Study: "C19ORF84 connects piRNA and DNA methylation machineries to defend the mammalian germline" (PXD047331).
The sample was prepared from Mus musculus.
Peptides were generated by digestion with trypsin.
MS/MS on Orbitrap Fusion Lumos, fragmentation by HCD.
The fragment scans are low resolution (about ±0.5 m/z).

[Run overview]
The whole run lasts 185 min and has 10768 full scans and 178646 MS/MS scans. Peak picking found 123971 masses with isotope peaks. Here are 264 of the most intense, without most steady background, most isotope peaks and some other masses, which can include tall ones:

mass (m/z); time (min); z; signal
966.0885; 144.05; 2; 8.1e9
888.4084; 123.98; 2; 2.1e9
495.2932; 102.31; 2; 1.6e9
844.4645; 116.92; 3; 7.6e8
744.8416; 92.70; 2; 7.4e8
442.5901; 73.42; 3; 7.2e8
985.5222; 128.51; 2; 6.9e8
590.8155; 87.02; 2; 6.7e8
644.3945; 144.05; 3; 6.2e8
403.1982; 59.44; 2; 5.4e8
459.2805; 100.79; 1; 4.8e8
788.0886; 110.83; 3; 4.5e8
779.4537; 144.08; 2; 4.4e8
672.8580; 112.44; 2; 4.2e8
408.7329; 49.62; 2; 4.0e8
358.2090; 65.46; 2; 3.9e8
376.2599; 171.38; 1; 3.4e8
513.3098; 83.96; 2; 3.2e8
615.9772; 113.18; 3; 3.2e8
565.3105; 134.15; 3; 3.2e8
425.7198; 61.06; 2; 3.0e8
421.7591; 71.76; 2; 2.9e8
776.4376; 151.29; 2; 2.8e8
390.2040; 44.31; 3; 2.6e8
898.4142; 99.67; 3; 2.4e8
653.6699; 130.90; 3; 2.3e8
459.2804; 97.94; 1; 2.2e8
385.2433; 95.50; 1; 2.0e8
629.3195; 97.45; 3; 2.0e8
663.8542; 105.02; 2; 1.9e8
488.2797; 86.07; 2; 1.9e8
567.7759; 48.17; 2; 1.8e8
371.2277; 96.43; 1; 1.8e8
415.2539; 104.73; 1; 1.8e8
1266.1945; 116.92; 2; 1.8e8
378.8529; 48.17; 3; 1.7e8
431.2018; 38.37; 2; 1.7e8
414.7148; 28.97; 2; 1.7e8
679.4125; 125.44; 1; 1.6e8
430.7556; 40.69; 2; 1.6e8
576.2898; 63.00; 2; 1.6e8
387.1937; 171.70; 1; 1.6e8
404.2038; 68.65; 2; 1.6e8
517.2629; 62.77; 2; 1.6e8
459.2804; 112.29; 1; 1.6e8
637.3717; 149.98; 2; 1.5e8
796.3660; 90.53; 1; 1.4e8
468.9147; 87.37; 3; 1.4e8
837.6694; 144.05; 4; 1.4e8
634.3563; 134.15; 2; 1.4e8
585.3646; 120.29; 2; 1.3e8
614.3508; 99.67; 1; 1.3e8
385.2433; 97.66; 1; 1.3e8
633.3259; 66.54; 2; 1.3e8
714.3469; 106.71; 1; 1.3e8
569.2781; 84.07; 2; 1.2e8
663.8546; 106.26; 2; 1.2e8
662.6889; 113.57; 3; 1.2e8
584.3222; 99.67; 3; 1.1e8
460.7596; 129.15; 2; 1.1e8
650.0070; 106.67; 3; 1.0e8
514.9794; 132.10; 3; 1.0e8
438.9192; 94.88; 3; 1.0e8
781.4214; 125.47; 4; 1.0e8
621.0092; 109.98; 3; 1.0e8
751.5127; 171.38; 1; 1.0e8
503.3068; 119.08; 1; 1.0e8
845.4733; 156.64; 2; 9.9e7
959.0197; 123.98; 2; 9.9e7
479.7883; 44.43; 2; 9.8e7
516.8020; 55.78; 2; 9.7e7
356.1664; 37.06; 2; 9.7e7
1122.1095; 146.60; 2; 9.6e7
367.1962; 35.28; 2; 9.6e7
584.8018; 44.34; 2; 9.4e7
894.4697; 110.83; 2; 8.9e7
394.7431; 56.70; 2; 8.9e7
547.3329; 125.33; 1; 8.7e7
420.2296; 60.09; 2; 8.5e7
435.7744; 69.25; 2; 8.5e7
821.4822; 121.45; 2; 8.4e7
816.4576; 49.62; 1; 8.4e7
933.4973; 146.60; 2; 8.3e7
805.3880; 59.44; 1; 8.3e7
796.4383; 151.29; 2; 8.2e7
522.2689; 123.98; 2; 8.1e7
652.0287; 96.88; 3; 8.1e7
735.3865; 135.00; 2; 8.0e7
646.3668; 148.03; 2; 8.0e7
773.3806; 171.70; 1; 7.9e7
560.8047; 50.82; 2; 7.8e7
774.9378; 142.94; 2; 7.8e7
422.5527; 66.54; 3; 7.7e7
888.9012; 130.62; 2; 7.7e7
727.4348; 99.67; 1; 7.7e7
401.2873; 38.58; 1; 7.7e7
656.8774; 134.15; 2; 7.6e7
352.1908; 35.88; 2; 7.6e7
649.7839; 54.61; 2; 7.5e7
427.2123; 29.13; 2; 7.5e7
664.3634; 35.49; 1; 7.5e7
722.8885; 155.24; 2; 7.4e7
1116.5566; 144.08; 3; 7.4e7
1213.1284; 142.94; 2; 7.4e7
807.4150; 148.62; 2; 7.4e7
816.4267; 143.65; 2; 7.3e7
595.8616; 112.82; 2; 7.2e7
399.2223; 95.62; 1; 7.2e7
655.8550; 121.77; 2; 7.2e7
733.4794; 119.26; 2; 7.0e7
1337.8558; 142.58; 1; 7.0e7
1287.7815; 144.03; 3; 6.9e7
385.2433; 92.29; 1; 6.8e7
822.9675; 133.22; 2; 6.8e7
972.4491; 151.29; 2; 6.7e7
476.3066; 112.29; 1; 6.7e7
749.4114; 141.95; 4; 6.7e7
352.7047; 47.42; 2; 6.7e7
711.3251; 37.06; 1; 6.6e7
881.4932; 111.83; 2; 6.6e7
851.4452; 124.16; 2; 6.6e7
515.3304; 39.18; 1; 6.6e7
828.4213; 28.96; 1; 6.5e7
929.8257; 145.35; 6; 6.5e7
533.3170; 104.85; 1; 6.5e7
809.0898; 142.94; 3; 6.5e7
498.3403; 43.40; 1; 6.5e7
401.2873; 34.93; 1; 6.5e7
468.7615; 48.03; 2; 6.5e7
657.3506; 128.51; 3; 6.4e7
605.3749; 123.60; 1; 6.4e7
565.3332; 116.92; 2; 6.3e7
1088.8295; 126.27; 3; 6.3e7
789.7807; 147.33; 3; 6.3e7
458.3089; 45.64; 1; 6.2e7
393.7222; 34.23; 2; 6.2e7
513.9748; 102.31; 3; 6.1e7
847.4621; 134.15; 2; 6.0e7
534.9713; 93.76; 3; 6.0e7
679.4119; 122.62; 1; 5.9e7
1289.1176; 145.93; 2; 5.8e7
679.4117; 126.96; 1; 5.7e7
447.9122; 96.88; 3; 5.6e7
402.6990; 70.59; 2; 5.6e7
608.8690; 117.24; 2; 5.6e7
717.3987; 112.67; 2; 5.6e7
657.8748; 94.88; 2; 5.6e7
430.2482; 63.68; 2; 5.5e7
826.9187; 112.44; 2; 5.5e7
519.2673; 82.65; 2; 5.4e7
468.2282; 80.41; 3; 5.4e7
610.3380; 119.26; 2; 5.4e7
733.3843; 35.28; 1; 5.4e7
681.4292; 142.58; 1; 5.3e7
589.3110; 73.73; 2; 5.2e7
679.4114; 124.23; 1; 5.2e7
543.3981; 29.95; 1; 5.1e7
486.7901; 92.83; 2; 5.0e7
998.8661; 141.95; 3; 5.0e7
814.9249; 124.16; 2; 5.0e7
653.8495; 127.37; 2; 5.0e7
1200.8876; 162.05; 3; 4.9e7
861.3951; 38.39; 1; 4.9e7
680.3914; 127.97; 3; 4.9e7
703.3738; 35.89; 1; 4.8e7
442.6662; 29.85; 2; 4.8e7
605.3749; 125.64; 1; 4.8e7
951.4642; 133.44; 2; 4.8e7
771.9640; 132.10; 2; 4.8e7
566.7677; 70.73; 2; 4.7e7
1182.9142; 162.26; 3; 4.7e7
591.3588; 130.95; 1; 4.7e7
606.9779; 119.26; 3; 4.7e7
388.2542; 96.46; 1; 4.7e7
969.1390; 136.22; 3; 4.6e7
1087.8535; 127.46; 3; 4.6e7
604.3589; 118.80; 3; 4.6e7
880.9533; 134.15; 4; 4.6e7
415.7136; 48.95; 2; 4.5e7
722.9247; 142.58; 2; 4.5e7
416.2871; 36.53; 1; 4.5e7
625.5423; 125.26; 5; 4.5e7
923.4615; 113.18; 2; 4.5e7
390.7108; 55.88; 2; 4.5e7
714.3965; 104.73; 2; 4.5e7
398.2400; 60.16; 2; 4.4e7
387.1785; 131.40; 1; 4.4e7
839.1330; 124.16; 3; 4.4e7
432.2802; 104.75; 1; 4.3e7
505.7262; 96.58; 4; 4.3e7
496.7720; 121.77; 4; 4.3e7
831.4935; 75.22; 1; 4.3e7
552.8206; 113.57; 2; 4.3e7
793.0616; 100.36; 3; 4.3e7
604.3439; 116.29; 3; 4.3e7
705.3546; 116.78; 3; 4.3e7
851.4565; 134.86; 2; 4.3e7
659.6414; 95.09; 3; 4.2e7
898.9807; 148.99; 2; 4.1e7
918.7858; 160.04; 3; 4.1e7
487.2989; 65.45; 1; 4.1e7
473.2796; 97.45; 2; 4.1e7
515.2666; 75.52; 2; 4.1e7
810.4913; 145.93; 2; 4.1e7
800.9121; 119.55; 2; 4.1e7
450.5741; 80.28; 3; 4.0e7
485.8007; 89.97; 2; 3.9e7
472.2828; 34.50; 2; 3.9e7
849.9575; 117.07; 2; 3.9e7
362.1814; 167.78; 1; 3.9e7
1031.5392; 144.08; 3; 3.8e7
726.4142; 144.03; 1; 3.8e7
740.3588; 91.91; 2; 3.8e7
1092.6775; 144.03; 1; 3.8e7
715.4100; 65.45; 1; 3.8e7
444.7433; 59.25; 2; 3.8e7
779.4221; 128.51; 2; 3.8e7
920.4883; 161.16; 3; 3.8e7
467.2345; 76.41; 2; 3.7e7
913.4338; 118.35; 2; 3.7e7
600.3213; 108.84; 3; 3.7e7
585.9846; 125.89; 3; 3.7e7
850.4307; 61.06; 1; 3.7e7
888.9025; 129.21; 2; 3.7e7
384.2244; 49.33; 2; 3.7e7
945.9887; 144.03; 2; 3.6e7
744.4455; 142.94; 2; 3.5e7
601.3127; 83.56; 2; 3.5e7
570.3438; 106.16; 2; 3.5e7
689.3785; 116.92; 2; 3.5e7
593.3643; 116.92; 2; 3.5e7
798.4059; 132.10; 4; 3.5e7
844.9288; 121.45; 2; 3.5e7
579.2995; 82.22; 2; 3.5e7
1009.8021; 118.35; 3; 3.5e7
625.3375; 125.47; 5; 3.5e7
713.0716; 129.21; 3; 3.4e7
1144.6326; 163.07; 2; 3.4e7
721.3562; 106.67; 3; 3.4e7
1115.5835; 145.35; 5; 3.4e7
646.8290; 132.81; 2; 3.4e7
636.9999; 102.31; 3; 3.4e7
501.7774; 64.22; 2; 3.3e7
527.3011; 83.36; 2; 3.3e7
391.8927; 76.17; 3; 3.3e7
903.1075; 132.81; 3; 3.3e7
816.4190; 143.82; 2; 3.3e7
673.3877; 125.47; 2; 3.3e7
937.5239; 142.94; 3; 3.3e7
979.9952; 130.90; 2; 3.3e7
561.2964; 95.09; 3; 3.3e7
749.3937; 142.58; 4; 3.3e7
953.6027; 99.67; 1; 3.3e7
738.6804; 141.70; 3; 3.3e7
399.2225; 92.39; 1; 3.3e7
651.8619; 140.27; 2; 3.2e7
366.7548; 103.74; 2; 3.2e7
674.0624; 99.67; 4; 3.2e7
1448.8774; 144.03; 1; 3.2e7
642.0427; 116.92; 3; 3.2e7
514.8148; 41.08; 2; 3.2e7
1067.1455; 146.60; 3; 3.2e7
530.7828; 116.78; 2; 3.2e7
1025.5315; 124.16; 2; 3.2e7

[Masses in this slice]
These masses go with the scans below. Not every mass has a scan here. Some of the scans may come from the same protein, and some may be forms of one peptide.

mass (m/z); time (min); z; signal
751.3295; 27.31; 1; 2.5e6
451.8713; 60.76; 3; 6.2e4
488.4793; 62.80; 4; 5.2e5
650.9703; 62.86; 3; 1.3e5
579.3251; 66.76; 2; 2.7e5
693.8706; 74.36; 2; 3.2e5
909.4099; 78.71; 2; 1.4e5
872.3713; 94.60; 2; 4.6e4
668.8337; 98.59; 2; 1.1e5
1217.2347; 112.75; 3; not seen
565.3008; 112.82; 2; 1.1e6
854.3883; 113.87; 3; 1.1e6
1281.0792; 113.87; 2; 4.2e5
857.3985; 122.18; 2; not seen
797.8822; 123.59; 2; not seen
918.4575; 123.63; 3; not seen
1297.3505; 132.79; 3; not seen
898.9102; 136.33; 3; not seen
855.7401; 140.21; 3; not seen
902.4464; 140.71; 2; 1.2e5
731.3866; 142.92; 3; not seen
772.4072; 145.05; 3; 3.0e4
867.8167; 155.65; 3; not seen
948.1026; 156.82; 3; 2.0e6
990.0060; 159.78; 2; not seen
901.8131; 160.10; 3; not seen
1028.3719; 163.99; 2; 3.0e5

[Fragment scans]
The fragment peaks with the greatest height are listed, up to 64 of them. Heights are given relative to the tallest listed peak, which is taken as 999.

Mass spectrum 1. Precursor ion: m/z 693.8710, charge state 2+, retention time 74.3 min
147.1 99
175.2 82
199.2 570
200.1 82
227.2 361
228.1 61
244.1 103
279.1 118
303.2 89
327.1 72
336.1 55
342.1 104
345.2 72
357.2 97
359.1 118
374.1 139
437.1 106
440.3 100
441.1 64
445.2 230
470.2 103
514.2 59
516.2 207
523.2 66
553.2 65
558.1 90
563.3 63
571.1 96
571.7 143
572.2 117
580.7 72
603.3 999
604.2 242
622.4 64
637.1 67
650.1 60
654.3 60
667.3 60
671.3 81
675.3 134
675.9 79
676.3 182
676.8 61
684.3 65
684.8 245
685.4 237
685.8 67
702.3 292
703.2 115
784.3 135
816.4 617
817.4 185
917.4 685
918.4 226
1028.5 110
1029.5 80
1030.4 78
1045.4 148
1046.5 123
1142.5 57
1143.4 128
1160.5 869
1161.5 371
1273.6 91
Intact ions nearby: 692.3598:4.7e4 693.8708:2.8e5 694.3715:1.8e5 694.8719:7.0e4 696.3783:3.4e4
Sequence: NGNATLLRTDSPK (uncertain, 45%) / anything else (uncertain, 55%)
Protein: H-2 class I histocompatibility antigen, D-B alpha chain (H2-D1, P01899) (or a close relative), if the peptide is right
Peaks accounted for:
ion	m/z
y1	147.1
y2-NH3	227.2
y2	244.1
b4	357.2
b5-H2O	440.3
y9^2+	516.2
y12^2+	637.1
b7-NH3	667.3
b7	684.3
y7	816.4
y7 iso1	817.4

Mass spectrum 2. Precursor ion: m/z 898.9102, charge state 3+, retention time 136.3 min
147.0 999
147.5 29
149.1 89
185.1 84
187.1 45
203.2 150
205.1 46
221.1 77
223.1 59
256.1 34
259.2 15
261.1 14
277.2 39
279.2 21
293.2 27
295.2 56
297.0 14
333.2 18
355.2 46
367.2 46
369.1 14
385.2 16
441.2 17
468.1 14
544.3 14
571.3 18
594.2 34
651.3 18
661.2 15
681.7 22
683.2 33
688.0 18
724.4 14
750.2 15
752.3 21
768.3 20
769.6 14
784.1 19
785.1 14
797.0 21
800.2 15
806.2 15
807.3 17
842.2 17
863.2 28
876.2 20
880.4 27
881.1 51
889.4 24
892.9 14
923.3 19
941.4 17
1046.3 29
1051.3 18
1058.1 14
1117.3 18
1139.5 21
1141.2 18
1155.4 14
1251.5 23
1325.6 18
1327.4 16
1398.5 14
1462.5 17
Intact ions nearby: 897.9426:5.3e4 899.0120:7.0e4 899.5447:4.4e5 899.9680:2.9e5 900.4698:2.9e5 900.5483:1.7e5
Sequence: no reliable match

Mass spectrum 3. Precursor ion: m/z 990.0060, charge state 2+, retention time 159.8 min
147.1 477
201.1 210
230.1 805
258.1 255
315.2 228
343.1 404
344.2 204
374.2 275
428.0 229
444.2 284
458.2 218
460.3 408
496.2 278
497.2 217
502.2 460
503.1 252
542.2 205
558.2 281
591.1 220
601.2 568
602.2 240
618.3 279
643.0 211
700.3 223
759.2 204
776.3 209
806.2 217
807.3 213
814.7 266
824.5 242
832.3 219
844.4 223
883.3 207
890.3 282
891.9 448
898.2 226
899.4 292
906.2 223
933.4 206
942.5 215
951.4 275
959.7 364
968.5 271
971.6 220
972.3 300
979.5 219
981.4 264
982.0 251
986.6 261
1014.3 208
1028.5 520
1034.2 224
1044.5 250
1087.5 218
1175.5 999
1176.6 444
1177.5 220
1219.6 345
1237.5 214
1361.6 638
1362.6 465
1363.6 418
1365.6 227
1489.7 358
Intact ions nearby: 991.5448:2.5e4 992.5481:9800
Sequence: DNIFGAWFEAQVVQVQK (secure, 99%)
Protein: E3 ubiquitin-protein ligase UHRF1 (Uhrf1, Q8VDF2)
Peaks accounted for:
ion	m/z
y1	147.1
b2	230.1
y2-NH3	258.1
a3	315.2
b3	343.1
y3	374.2
y4	502.2
b6-NH3 or y5	601.2
b6	618.3
y6	700.3
a7	776.3
y8	899.4
b8-H2O	933.4
b8	951.4
y9	1028.5
y10	1175.5
y10 iso1	1176.6
y11	1361.6
y11 iso1	1362.6
y13	1489.7

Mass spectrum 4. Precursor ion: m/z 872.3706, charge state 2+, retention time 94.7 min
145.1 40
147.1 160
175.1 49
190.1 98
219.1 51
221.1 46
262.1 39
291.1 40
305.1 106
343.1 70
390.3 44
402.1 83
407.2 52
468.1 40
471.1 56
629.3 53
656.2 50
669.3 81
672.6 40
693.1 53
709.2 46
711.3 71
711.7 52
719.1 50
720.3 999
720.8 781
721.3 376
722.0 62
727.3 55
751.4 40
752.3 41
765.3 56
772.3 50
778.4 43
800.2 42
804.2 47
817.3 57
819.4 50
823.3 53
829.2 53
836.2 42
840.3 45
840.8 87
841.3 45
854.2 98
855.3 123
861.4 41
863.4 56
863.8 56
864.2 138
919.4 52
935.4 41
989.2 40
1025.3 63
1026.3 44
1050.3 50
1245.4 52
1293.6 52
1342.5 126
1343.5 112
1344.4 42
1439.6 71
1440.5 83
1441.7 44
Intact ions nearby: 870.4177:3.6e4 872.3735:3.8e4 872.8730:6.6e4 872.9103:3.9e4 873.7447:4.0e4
Sequence: (ac)-M(ox)DPPGYNC(cam)FVDKDK (secure, 99%)
Protein: TBC1 domain family member 24 (Tbc1d24, Q3UUG6)
Peaks accounted for:
ion	m/z
y1	147.1
b1	190.1
y2	262.1
b2	305.1
y3	390.3
b3	402.1
a4	471.1
y12^2+	720.3
y6	751.4
precursor-H2O^2+	863.4
precursor-NH3^2+	864.2
y10	1245.4
y11	1342.5
y11 iso1	1343.5
y12	1439.6

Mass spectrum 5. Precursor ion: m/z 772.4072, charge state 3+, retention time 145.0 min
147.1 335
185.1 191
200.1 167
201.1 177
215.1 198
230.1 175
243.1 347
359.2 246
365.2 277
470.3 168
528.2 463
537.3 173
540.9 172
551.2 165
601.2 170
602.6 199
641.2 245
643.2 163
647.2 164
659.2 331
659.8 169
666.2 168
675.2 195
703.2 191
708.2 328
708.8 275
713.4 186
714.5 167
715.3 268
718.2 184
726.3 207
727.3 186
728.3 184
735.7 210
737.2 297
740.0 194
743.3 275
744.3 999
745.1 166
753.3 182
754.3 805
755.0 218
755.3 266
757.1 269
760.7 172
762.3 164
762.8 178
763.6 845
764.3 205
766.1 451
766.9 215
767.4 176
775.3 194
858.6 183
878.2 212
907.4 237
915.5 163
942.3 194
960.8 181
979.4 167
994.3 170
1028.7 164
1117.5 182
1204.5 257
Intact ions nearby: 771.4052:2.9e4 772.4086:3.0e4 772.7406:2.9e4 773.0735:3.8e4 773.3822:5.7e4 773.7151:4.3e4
Sequence: no peptide assigned

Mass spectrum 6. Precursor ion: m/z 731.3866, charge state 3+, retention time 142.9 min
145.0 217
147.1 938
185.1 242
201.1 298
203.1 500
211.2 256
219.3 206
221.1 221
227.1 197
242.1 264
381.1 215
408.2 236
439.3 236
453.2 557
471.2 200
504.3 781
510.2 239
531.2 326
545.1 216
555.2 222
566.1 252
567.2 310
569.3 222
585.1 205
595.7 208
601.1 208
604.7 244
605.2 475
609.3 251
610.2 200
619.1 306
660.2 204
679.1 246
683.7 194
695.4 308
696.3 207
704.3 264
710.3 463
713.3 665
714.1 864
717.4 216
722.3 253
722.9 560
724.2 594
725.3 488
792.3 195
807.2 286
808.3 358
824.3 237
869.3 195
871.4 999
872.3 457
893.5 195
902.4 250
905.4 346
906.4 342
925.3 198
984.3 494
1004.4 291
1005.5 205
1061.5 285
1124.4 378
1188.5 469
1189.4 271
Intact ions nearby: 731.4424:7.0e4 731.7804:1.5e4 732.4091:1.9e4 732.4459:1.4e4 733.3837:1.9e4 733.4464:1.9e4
Sequence: LPKPVQELVGM(ox)IFDVESM(ox)K (secure, 99%)
Protein: Poly [ADP-ribose] polymerase (Parp1, Q921K2)
Peaks accounted for:
ion	m/z
y1	147.1
b2	211.2
y3	381.1
a4	408.2
b8^2+	453.2
y4	510.2
b10^2+	531.2
y9^2+	566.1
b11-H2O^2+	595.7
b11^2+	605.2
y5	609.3
y6	724.2
b7 or b14^2+	792.3
y7	871.4
y7 iso1	872.3
b8	905.4
y8	984.3
b9	1004.4
b9 iso1	1005.5
b10	1061.5
y10	1188.5
y10 iso1	1189.4

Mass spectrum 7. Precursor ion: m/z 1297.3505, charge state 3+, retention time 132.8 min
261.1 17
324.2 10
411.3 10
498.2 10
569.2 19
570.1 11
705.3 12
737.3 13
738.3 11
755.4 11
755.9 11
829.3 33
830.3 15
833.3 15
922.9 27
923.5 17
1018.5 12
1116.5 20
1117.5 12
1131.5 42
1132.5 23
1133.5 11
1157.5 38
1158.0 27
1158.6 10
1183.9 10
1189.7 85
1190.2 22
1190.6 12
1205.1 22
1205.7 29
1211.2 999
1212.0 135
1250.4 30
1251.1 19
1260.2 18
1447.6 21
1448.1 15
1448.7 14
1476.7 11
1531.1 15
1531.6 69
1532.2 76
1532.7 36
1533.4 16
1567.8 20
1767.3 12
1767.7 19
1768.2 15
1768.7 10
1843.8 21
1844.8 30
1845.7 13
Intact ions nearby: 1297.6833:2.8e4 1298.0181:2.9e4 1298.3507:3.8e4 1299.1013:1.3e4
Sequence: IFPPESSAPAPLALPLSVTSAPTAVNSSAPADKPLSNM(ox)K (probable, 90%)
Protein: Poly [ADP-ribose] polymerase (Parp1, Q921K2)
Peaks accounted for:
ion	m/z
b8	829.3
b8 iso1	830.3
y18^2+	922.9
b12-H2O	1189.7
y25^2+	1250.4
y29^2+	1447.6
y31^2+	1531.6
y18	1843.8

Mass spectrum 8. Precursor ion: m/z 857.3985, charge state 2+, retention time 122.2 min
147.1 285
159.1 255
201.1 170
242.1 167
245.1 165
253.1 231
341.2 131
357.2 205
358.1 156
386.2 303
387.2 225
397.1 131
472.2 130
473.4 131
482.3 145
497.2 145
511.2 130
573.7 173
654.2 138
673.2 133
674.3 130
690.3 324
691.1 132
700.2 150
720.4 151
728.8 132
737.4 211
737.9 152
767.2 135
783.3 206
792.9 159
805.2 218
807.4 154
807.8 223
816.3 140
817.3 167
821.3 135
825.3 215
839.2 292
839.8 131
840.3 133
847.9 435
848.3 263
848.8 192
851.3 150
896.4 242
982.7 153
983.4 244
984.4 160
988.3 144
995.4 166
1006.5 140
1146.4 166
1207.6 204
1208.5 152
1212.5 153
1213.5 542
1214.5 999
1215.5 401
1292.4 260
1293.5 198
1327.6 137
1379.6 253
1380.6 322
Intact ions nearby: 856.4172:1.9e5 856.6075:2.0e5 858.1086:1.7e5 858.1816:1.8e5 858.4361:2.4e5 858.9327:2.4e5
Sequence: WM(ox)SPEAVLEGDFSTK with an M+1 precursor (secure, 98%)
Protein: Inactive tyrosine-protein kinase 7 (Ptk7, Q8BKG3)
Peaks accounted for:
ion	m/z
y1	147.1
y4	482.3
y6	654.2
y13^2+	690.3
b6-H2O	700.2
y7	783.3
b7	817.3
precursor-H2O^2+	847.9
y8	896.4
y9	995.4
b11-H2O	1213.5
y12	1292.4
y12 iso1	1293.5
y13	1379.6

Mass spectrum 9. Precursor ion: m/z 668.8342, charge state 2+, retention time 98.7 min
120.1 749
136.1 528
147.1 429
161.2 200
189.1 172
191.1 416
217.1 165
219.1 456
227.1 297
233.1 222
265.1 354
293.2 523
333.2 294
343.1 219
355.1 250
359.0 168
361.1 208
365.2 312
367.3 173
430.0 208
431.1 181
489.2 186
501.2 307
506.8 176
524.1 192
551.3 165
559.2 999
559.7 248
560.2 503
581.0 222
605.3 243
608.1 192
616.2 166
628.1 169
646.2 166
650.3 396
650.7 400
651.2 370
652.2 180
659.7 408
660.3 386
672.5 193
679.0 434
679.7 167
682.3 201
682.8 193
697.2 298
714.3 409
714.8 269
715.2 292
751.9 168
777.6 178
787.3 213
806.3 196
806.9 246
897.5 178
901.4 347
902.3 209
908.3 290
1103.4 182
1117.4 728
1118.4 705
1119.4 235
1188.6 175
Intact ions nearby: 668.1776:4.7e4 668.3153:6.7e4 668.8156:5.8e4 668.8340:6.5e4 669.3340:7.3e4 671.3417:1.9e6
Sequence: KSDGGDM(ox)TVVRR (outside chance, 35%) / anything else (favoured, 65%)
Protein: Low-density lipoprotein receptor-related protein 2 (Lrp2, A2ARV4), if the peptide is right
Peaks accounted for:
ion	m/z
precursor-H2O^2+	659.7
y6	777.6

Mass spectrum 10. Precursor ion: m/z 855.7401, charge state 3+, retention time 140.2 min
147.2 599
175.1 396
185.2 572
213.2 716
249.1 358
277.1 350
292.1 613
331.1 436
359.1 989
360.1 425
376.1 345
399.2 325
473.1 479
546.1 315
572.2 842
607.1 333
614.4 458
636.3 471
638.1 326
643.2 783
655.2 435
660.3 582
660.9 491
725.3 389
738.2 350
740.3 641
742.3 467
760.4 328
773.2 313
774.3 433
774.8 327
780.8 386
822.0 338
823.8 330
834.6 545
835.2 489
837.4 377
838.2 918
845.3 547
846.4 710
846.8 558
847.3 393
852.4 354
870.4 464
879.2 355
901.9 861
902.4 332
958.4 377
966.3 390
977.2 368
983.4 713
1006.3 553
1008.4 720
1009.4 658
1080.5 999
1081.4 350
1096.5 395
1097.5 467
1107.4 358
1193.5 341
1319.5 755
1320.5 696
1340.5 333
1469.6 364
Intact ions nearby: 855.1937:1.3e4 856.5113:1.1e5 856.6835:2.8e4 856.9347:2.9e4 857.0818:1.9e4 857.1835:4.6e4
Sequence: GHFAELSQLLEM(ox)LNDSQYNPSR (secure, 99%)
Protein: ATP-dependent RNA helicase DDX24 (Ddx24, Q9ESV0)
Peaks accounted for:
ion	m/z
y1	175.1
y3	359.1
y4	473.1
y5	636.3
b6	655.2
b7	742.3
b8	870.4
b16^2+	901.9
y8	966.3
b9	983.4
y9	1080.5
y9 iso1	1081.4
b10	1096.5
y10	1193.5
y11	1340.5
y12	1469.6

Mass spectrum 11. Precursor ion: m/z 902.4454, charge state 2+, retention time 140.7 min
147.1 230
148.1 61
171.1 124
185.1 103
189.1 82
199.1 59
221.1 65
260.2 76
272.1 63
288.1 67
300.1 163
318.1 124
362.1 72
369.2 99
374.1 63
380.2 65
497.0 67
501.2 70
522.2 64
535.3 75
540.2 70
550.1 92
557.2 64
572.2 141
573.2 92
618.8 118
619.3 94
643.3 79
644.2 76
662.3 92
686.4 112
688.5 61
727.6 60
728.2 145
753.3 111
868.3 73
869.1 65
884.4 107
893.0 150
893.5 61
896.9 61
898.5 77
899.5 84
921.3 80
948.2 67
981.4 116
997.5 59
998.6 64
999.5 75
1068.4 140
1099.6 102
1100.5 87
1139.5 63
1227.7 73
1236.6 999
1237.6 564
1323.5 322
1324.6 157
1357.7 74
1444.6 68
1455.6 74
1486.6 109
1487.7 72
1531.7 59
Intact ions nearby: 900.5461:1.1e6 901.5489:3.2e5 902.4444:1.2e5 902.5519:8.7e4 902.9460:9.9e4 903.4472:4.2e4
Sequence: TSEYSPASLDAFGAFLK (secure, 99%)
Protein: Zinc finger protein with KRAB and SCAN domains 1 (Zkscan1, Q8BGS3)
Peaks accounted for:
ion	m/z
y1	147.1
b2	189.1
y2	260.2
b3-H2O	300.1
b3	318.1
y5	535.3
a5	540.2
b5-H2O	550.1
y12^2+	618.8
y13^2+	662.3
y7	753.3
y8	868.3
precursor-H2O^2+	893.5
y9	981.4
y10	1068.4
y11	1139.5
y12	1236.6
y12 iso1	1237.6
y13	1323.5
y13 iso1	1324.6
y14	1486.6
y14 iso1	1487.7

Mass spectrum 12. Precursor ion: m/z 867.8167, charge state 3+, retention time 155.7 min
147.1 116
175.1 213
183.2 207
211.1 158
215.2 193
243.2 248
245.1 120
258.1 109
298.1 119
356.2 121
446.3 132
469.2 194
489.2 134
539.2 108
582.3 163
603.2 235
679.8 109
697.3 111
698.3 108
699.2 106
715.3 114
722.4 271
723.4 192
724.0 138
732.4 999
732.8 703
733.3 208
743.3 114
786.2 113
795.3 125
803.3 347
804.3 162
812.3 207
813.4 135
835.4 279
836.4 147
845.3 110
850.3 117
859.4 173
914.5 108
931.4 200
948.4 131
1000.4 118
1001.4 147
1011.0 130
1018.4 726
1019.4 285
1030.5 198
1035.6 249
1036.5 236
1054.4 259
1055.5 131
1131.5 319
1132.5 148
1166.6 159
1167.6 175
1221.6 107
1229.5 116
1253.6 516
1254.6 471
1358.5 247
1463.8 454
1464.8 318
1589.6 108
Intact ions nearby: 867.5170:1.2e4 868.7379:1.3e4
Sequence: ELLLLPQDTGGPSLLGGGAGGPLLAER (probable, 90%)
Protein: Zinc finger and BTB domain containing 10 (Zbtb10, E9Q8X5)
Peaks accounted for:
ion	m/z
y1	175.1
a2	215.2
b2	243.2
b3	356.2
b4	469.2
b5	582.3
y16-H2O^2+	724.0
y16^2+	732.8
b16^2+	803.3
y8	812.3
y8 iso1	813.4
b22^2+ or y22-H2O^2+	1001.4
y22^2+	1011.0
y12	1054.4
y12 iso1	1055.5
y13	1167.6

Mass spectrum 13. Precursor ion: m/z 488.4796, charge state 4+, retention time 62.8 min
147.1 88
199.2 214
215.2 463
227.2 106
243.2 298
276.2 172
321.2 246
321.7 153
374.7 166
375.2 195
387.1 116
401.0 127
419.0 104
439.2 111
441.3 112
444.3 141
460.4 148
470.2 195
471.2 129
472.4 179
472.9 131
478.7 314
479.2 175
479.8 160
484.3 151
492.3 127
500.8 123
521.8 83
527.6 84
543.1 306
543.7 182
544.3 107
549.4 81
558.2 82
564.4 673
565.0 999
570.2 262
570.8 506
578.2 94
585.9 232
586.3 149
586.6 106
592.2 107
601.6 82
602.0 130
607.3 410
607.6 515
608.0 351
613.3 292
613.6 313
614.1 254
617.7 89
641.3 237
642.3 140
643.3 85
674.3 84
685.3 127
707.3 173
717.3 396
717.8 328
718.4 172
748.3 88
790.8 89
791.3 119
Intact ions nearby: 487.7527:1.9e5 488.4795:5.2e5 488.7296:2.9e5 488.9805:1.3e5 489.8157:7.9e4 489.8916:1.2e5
Sequence: LEQM(ox)PSKEDAVEHFM(ox)K (secure, 99%)
Protein: Poly [ADP-ribose] polymerase (Parp1, Q921K2)
Peaks accounted for:
ion	m/z
y1	147.1
a2	215.2
b2	243.2
y2-H2O	276.2
y3	441.3
y12^3+	478.7
precursor-H2O^4+	484.3
b10-H2O^2+ or y14-H2O^3+	564.4
y4	578.2
y5	707.3
y12^2+	717.3
y13^2+	790.8

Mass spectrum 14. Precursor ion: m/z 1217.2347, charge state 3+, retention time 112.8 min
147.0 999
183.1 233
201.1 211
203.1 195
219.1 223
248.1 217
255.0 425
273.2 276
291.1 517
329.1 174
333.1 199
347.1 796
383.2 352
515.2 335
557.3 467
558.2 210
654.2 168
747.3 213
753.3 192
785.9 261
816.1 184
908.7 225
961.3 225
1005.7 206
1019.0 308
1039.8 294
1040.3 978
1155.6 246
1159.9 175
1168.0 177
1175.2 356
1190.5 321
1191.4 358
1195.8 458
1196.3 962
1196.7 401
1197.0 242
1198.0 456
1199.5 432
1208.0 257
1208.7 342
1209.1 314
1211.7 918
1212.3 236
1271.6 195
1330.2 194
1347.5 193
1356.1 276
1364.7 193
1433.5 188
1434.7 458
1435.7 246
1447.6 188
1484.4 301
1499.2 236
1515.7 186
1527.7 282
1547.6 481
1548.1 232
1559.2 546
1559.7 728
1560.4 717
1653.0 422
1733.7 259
Sequence: ANFSLPEKC(cam)DYM(ox)DEVTYGELEKEEAQPIVTK (probable, 90%)
Protein: Heterogeneous nuclear ribonucleoprotein U-like protein 2 (Hnrnpul2, Q00PI9)
Peaks accounted for:
ion	m/z
y1	147.0
y2	248.1
y3-H2O	329.1
b3	333.1
y3	347.1
y5	557.3
y5 iso1	558.2
y14^2+	785.9
b15^2+	908.7
b17^2+	1040.3
y29^3+	1155.6
y11	1271.6
b24^2+	1447.6
b26^2+	1547.6
y26^2+	1559.2
y15	1733.7

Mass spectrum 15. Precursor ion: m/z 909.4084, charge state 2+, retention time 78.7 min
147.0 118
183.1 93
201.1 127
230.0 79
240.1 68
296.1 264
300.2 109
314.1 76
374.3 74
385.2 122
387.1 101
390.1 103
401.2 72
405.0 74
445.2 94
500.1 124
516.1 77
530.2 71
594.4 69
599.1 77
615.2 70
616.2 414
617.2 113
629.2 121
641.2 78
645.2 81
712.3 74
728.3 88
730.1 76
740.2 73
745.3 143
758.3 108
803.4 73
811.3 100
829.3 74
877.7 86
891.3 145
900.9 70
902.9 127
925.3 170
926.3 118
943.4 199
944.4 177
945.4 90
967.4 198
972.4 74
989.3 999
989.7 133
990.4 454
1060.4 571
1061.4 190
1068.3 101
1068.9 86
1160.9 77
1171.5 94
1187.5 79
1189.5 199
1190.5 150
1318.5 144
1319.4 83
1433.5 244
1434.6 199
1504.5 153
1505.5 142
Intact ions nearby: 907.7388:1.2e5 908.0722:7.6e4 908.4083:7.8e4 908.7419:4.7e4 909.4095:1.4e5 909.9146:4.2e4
Sequence: VTLADEEAPM(ox)EPENEK (secure, 99%)
Protein: Scaffold attachment factor B2 (Safb2, Q80YR5)
Peaks accounted for:
ion	m/z
y1	147.0
b2-H2O	183.1
b2	201.1
b3-H2O	296.1
b3	314.1
b4	385.2
y3	390.1
b5	500.1
y5-NH3	599.1
y5	616.2
y5 iso1	617.2
b6	629.2
y6-NH3	728.3
b7-H2O	740.2
y6	745.3
b7	758.3
b8-H2O	811.3
b8	829.3
y8-NH3	972.4
y8	989.3
y9	1060.4
y9 iso1	1061.4
y10-H2O	1171.5
y10	1189.5
y10 iso1	1190.5
y11	1318.5
y11 iso1	1319.4
y12	1433.5
y12 iso1	1434.6
y13	1504.5
y13 iso1	1505.5

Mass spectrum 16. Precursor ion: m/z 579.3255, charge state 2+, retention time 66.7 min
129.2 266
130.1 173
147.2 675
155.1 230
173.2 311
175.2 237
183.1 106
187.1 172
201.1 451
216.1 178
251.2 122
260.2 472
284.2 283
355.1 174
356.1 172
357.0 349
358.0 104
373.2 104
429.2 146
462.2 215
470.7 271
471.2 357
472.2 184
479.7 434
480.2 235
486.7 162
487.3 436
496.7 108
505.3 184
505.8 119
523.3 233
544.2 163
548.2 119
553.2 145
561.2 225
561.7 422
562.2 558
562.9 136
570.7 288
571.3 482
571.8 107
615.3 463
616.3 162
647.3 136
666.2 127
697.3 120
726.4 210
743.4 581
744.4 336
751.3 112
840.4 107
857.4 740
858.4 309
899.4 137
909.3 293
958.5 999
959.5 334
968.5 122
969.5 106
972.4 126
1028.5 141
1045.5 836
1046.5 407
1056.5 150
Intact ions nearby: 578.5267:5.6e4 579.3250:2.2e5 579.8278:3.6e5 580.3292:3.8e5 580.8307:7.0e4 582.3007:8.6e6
Sequence: unidentified

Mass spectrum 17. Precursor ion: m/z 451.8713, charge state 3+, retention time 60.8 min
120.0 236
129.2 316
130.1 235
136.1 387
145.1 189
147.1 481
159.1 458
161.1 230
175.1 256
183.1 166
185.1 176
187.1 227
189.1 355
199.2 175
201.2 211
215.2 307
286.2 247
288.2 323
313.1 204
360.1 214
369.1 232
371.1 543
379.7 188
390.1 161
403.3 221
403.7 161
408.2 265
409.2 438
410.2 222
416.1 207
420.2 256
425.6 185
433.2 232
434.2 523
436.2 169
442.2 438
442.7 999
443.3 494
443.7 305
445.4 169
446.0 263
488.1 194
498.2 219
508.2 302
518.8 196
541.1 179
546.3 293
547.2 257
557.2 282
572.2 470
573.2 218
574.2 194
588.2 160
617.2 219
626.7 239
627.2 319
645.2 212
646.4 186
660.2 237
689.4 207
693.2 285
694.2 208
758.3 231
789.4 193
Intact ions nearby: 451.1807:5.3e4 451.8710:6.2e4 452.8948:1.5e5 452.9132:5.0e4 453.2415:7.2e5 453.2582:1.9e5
Sequence: TSEDDIM(ox)YHVK (secure, 99%)
Protein: E3 ubiquitin-protein ligase UHRF1 (Uhrf1, Q8VDF2)
Peaks accounted for:
ion	m/z
y1-H2O	129.2
immonium Y	136.1
y1	147.1
a2	161.1
b2	189.1
y6^2+	403.7
b4	433.2
precursor-H2O^3+	446.0
y8^2+	518.8
y4	546.3
y10^2+	627.2
y5	693.2

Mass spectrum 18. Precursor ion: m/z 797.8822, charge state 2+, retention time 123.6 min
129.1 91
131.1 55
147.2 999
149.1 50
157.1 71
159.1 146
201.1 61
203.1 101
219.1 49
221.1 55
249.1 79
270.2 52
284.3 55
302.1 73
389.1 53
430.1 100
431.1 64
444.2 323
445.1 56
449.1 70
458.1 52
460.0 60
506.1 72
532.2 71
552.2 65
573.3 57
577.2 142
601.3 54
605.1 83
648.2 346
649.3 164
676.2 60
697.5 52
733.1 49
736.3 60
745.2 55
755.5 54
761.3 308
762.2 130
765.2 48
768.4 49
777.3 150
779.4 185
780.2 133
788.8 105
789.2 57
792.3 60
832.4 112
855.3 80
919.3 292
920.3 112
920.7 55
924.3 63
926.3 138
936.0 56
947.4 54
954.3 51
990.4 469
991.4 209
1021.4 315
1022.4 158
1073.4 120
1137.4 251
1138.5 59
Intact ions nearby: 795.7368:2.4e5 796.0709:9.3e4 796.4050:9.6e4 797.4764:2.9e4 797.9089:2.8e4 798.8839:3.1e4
Sequence: GVDWFASAIGM(ox)PAEK (secure, 99%)
Protein: Major facilitator superfamily domain-containing protein 10 (Mfsd10, Q9D2V8)
Peaks accounted for:
ion	m/z
a2 or y1-H2O	129.1
y1	147.2
b2	157.1
immonium W	159.1
a4	430.1
y4	444.2
y4 iso1	445.1
b4	458.1
a5	577.2
b5	605.1
y6	648.2
y6 iso1	649.3
b6	676.2
b7-H2O	745.2
y7	761.3
y7 iso1	762.2
precursor-H2O^2+	788.8
y8	832.4
y9	919.3
y9 iso1	920.3
b9	947.4
y10	990.4
y10 iso1	991.4
y11	1137.4
y11 iso1	1138.5

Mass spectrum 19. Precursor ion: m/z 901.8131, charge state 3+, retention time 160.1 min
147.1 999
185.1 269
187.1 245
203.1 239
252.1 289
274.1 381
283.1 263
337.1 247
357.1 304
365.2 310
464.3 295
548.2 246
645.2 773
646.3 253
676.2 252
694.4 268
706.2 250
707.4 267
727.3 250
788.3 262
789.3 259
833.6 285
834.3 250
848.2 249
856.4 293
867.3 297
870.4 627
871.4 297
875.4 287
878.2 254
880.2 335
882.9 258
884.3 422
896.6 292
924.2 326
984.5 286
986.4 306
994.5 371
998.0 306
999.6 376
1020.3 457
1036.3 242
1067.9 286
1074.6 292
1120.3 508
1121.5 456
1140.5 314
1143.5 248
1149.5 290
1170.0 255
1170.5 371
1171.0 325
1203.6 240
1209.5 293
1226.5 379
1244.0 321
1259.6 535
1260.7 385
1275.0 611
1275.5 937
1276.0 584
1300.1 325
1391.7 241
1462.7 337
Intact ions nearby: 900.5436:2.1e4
Sequence: GPPIVLEATLHLAEIEDM(ox)LPFEPR (probable, 90%)
Protein: Inactive tyrosine-protein kinase 7 (Ptk7, Q8BKG3)
Peaks accounted for:
ion	m/z
b3	252.1
a4	337.1
b4	365.2
b5	464.3
y4	548.2
y5	645.2
y5 iso1	646.3
b7	706.2
y13^2+	788.3
b16-H2O^2+	833.6
b9	878.2
y23^3+	882.9
y17^2+	999.6
y8	1020.3
y19^2+	1120.3
y9	1149.5
y20^2+	1170.5
y21^2+	1226.5
y22^2+	1275.5
y11	1391.7
y12	1462.7

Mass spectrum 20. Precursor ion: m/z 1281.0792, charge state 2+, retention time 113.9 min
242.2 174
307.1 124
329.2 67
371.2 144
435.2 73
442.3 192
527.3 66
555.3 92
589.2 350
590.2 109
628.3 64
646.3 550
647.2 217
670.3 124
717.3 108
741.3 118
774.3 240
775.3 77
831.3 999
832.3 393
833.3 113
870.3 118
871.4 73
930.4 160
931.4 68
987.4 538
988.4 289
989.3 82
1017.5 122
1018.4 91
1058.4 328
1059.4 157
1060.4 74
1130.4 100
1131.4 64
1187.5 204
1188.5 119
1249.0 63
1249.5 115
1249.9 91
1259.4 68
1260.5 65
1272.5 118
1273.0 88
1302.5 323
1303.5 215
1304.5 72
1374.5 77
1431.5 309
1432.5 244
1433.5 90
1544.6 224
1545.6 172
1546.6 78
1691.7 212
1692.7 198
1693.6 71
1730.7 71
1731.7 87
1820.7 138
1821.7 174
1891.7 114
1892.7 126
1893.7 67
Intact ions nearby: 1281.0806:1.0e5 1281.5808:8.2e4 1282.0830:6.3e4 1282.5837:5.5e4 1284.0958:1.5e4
Sequence: LQEALDAEM(ox)LEDEAGVGGAGPGGAC(cam)K (secure, 99%)
Protein: Heterogeneous nuclear ribonucleoprotein U-like protein 2 (Hnrnpul2, Q00PI9)
Peaks accounted for:
ion	m/z
b2	242.2
y2	307.1
b3	371.2
y4	435.2
b4	442.3
a5	527.3
b5	555.3
y6	589.2
y6 iso1	590.2
y7-H2O	628.3
y7	646.3
y7 iso1	647.2
b6	670.3
y8	717.3
b7	741.3
y9	774.3
y9 iso1	775.3
y10	831.3
y10 iso1	832.3
b8	870.3
b8 iso1	871.4
y11	930.4
y11 iso1	931.4
y12	987.4
y12 iso1	988.4
b9	1017.5
b9 iso1	1018.4
y13	1058.4
y13 iso1	1059.4
b10	1130.4
b10 iso1	1131.4
y14	1187.5
y14 iso1	1188.5
b11	1259.4
b11 iso1	1260.5
precursor-NH3^2+	1273.0
y15	1302.5
y15 iso1	1303.5
b12	1374.5
y16	1431.5
y16 iso1	1432.5
y17	1544.6
y17 iso1	1545.6
y18	1691.7
y18 iso1	1692.7
b16	1730.7
b16 iso1	1731.7
y19	1820.7
y19 iso1	1821.7
y20	1891.7
y20 iso1	1892.7

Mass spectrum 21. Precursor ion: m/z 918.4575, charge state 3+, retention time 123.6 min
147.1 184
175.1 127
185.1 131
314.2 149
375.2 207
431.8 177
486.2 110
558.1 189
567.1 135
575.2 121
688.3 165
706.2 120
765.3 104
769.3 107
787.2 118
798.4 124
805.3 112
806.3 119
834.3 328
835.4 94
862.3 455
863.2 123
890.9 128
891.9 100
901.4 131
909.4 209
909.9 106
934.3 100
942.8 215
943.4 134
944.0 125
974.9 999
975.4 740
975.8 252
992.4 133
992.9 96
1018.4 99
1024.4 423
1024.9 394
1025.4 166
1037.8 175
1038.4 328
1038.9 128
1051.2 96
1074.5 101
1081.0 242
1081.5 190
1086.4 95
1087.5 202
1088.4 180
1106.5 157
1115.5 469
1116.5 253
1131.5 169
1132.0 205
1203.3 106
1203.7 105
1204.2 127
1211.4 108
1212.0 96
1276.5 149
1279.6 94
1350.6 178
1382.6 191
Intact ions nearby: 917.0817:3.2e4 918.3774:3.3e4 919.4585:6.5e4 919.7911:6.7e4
Sequence: TTEC(cam)TIVPANHFGPIPGVPVGTM(ox)WR (secure, 99%)
Protein: E3 ubiquitin-protein ligase UHRF1 (Uhrf1, Q8VDF2)
Peaks accounted for:
ion	m/z
y1	175.1
b2-H2O	185.1
y7^2+	431.8
b5-H2O	575.2
b6-H2O	688.3
b6	706.2
y6	765.3
b7-H2O	787.2
b7	805.3
y15^2+	834.3
y7	862.3
y7 iso1	863.2
y16^2+	890.9
y8-H2O	943.4
y18^2+	974.9
y9	1018.4
y19^2+	1024.4
y20^2+	1081.0
b10	1087.5
y10	1115.5
y10 iso1	1116.5
y21^2+	1132.0
y22^2+	1212.0
y23^2+	1276.5
y13	1382.6

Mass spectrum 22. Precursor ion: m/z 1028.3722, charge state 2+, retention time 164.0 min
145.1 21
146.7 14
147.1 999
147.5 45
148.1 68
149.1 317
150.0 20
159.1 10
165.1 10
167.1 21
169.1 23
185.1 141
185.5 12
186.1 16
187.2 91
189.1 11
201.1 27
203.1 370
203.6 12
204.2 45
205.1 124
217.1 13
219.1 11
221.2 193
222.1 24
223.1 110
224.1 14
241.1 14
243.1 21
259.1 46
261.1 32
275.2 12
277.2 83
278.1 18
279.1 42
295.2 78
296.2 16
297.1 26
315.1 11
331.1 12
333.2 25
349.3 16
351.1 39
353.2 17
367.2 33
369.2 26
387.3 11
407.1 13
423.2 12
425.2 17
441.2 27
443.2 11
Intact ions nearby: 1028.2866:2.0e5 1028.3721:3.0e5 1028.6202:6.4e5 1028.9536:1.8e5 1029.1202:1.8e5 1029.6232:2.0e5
Sequence: no confident match

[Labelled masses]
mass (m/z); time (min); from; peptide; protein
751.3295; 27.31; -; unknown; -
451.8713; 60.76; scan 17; TSEDDIM(ox)YHVK; Uhrf1
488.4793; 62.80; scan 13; LEQM(ox)PSKEDAVEHFM(ox)K; Parp1
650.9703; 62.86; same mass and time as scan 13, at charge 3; LEQM(ox)PSKEDAVEHFM(ox)K; Parp1
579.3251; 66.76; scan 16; unknown; -
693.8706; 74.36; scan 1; NGNATLLRTDSPK (only a guess); H2-D1 (or a close relative), if the peptide is right
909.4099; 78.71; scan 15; VTLADEEAPM(ox)EPENEK; Safb2
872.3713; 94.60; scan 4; (ac)-M(ox)DPPGYNC(cam)FVDKDK; Tbc1d24
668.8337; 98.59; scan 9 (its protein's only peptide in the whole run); KSDGGDM(ox)TVVRR (only a guess); Lrp2, if the peptide is right (rests on one peptide)
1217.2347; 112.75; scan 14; ANFSLPEKC(cam)DYM(ox)DEVTYGELEKEEAQPIVTK; Hnrnpul2
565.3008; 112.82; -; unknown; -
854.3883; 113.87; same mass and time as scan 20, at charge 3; LQEALDAEM(ox)LEDEAGVGGAGPGGAC(cam)K; Hnrnpul2
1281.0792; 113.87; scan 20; LQEALDAEM(ox)LEDEAGVGGAGPGGAC(cam)K; Hnrnpul2
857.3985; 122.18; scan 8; WM(ox)SPEAVLEGDFSTK with an M+1 precursor; Ptk7
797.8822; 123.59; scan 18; GVDWFASAIGM(ox)PAEK; Mfsd10
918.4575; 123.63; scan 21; TTEC(cam)TIVPANHFGPIPGVPVGTM(ox)WR; Uhrf1
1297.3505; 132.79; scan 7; IFPPESSAPAPLALPLSVTSAPTAVNSSAPADKPLSNM(ox)K; Parp1
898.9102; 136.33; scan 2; unknown; -
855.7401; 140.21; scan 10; GHFAELSQLLEM(ox)LNDSQYNPSR; Ddx24
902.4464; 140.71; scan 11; TSEYSPASLDAFGAFLK; Zkscan1
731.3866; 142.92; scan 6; LPKPVQELVGM(ox)IFDVESM(ox)K; Parp1
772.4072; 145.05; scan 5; unknown; -
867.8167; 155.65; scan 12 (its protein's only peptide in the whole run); ELLLLPQDTGGPSLLGGGAGGPLLAER; Zbtb10 (rests on one peptide)
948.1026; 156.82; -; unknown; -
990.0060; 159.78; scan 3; DNIFGAWFEAQVVQVQK; Uhrf1
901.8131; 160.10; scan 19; GPPIVLEATLHLAEIEDM(ox)LPFEPR; Ptk7
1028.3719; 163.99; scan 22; unknown; -

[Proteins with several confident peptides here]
- Scans 3, 17 and 21: 3 peptides of E3 ubiquitin-protein ligase UHRF1 (Uhrf1, Q8VDF2). These scans cover residues 141-157, 173-183 and 412-436 of its 782 residues.
- Scans 6, 7 and 13: 3 peptides of Poly [ADP-ribose] polymerase (Parp1, Q921K2). These scans cover residues 357-395, 601-616 and 665-683 of its 1014 residues.
- Scans 8 and 19: 2 peptides of Inactive tyrosine-protein kinase 7 (Ptk7, Q8BKG3). These scans cover residues 300-323 and 964-978 of its 1062 residues.
- Scans 14 and 20: 2 peptides of Heterogeneous nuclear ribonucleoprotein U-like protein 2 (Hnrnpul2, Q00PI9). These scans cover residues 33-58 and 592-622 of its 745 residues.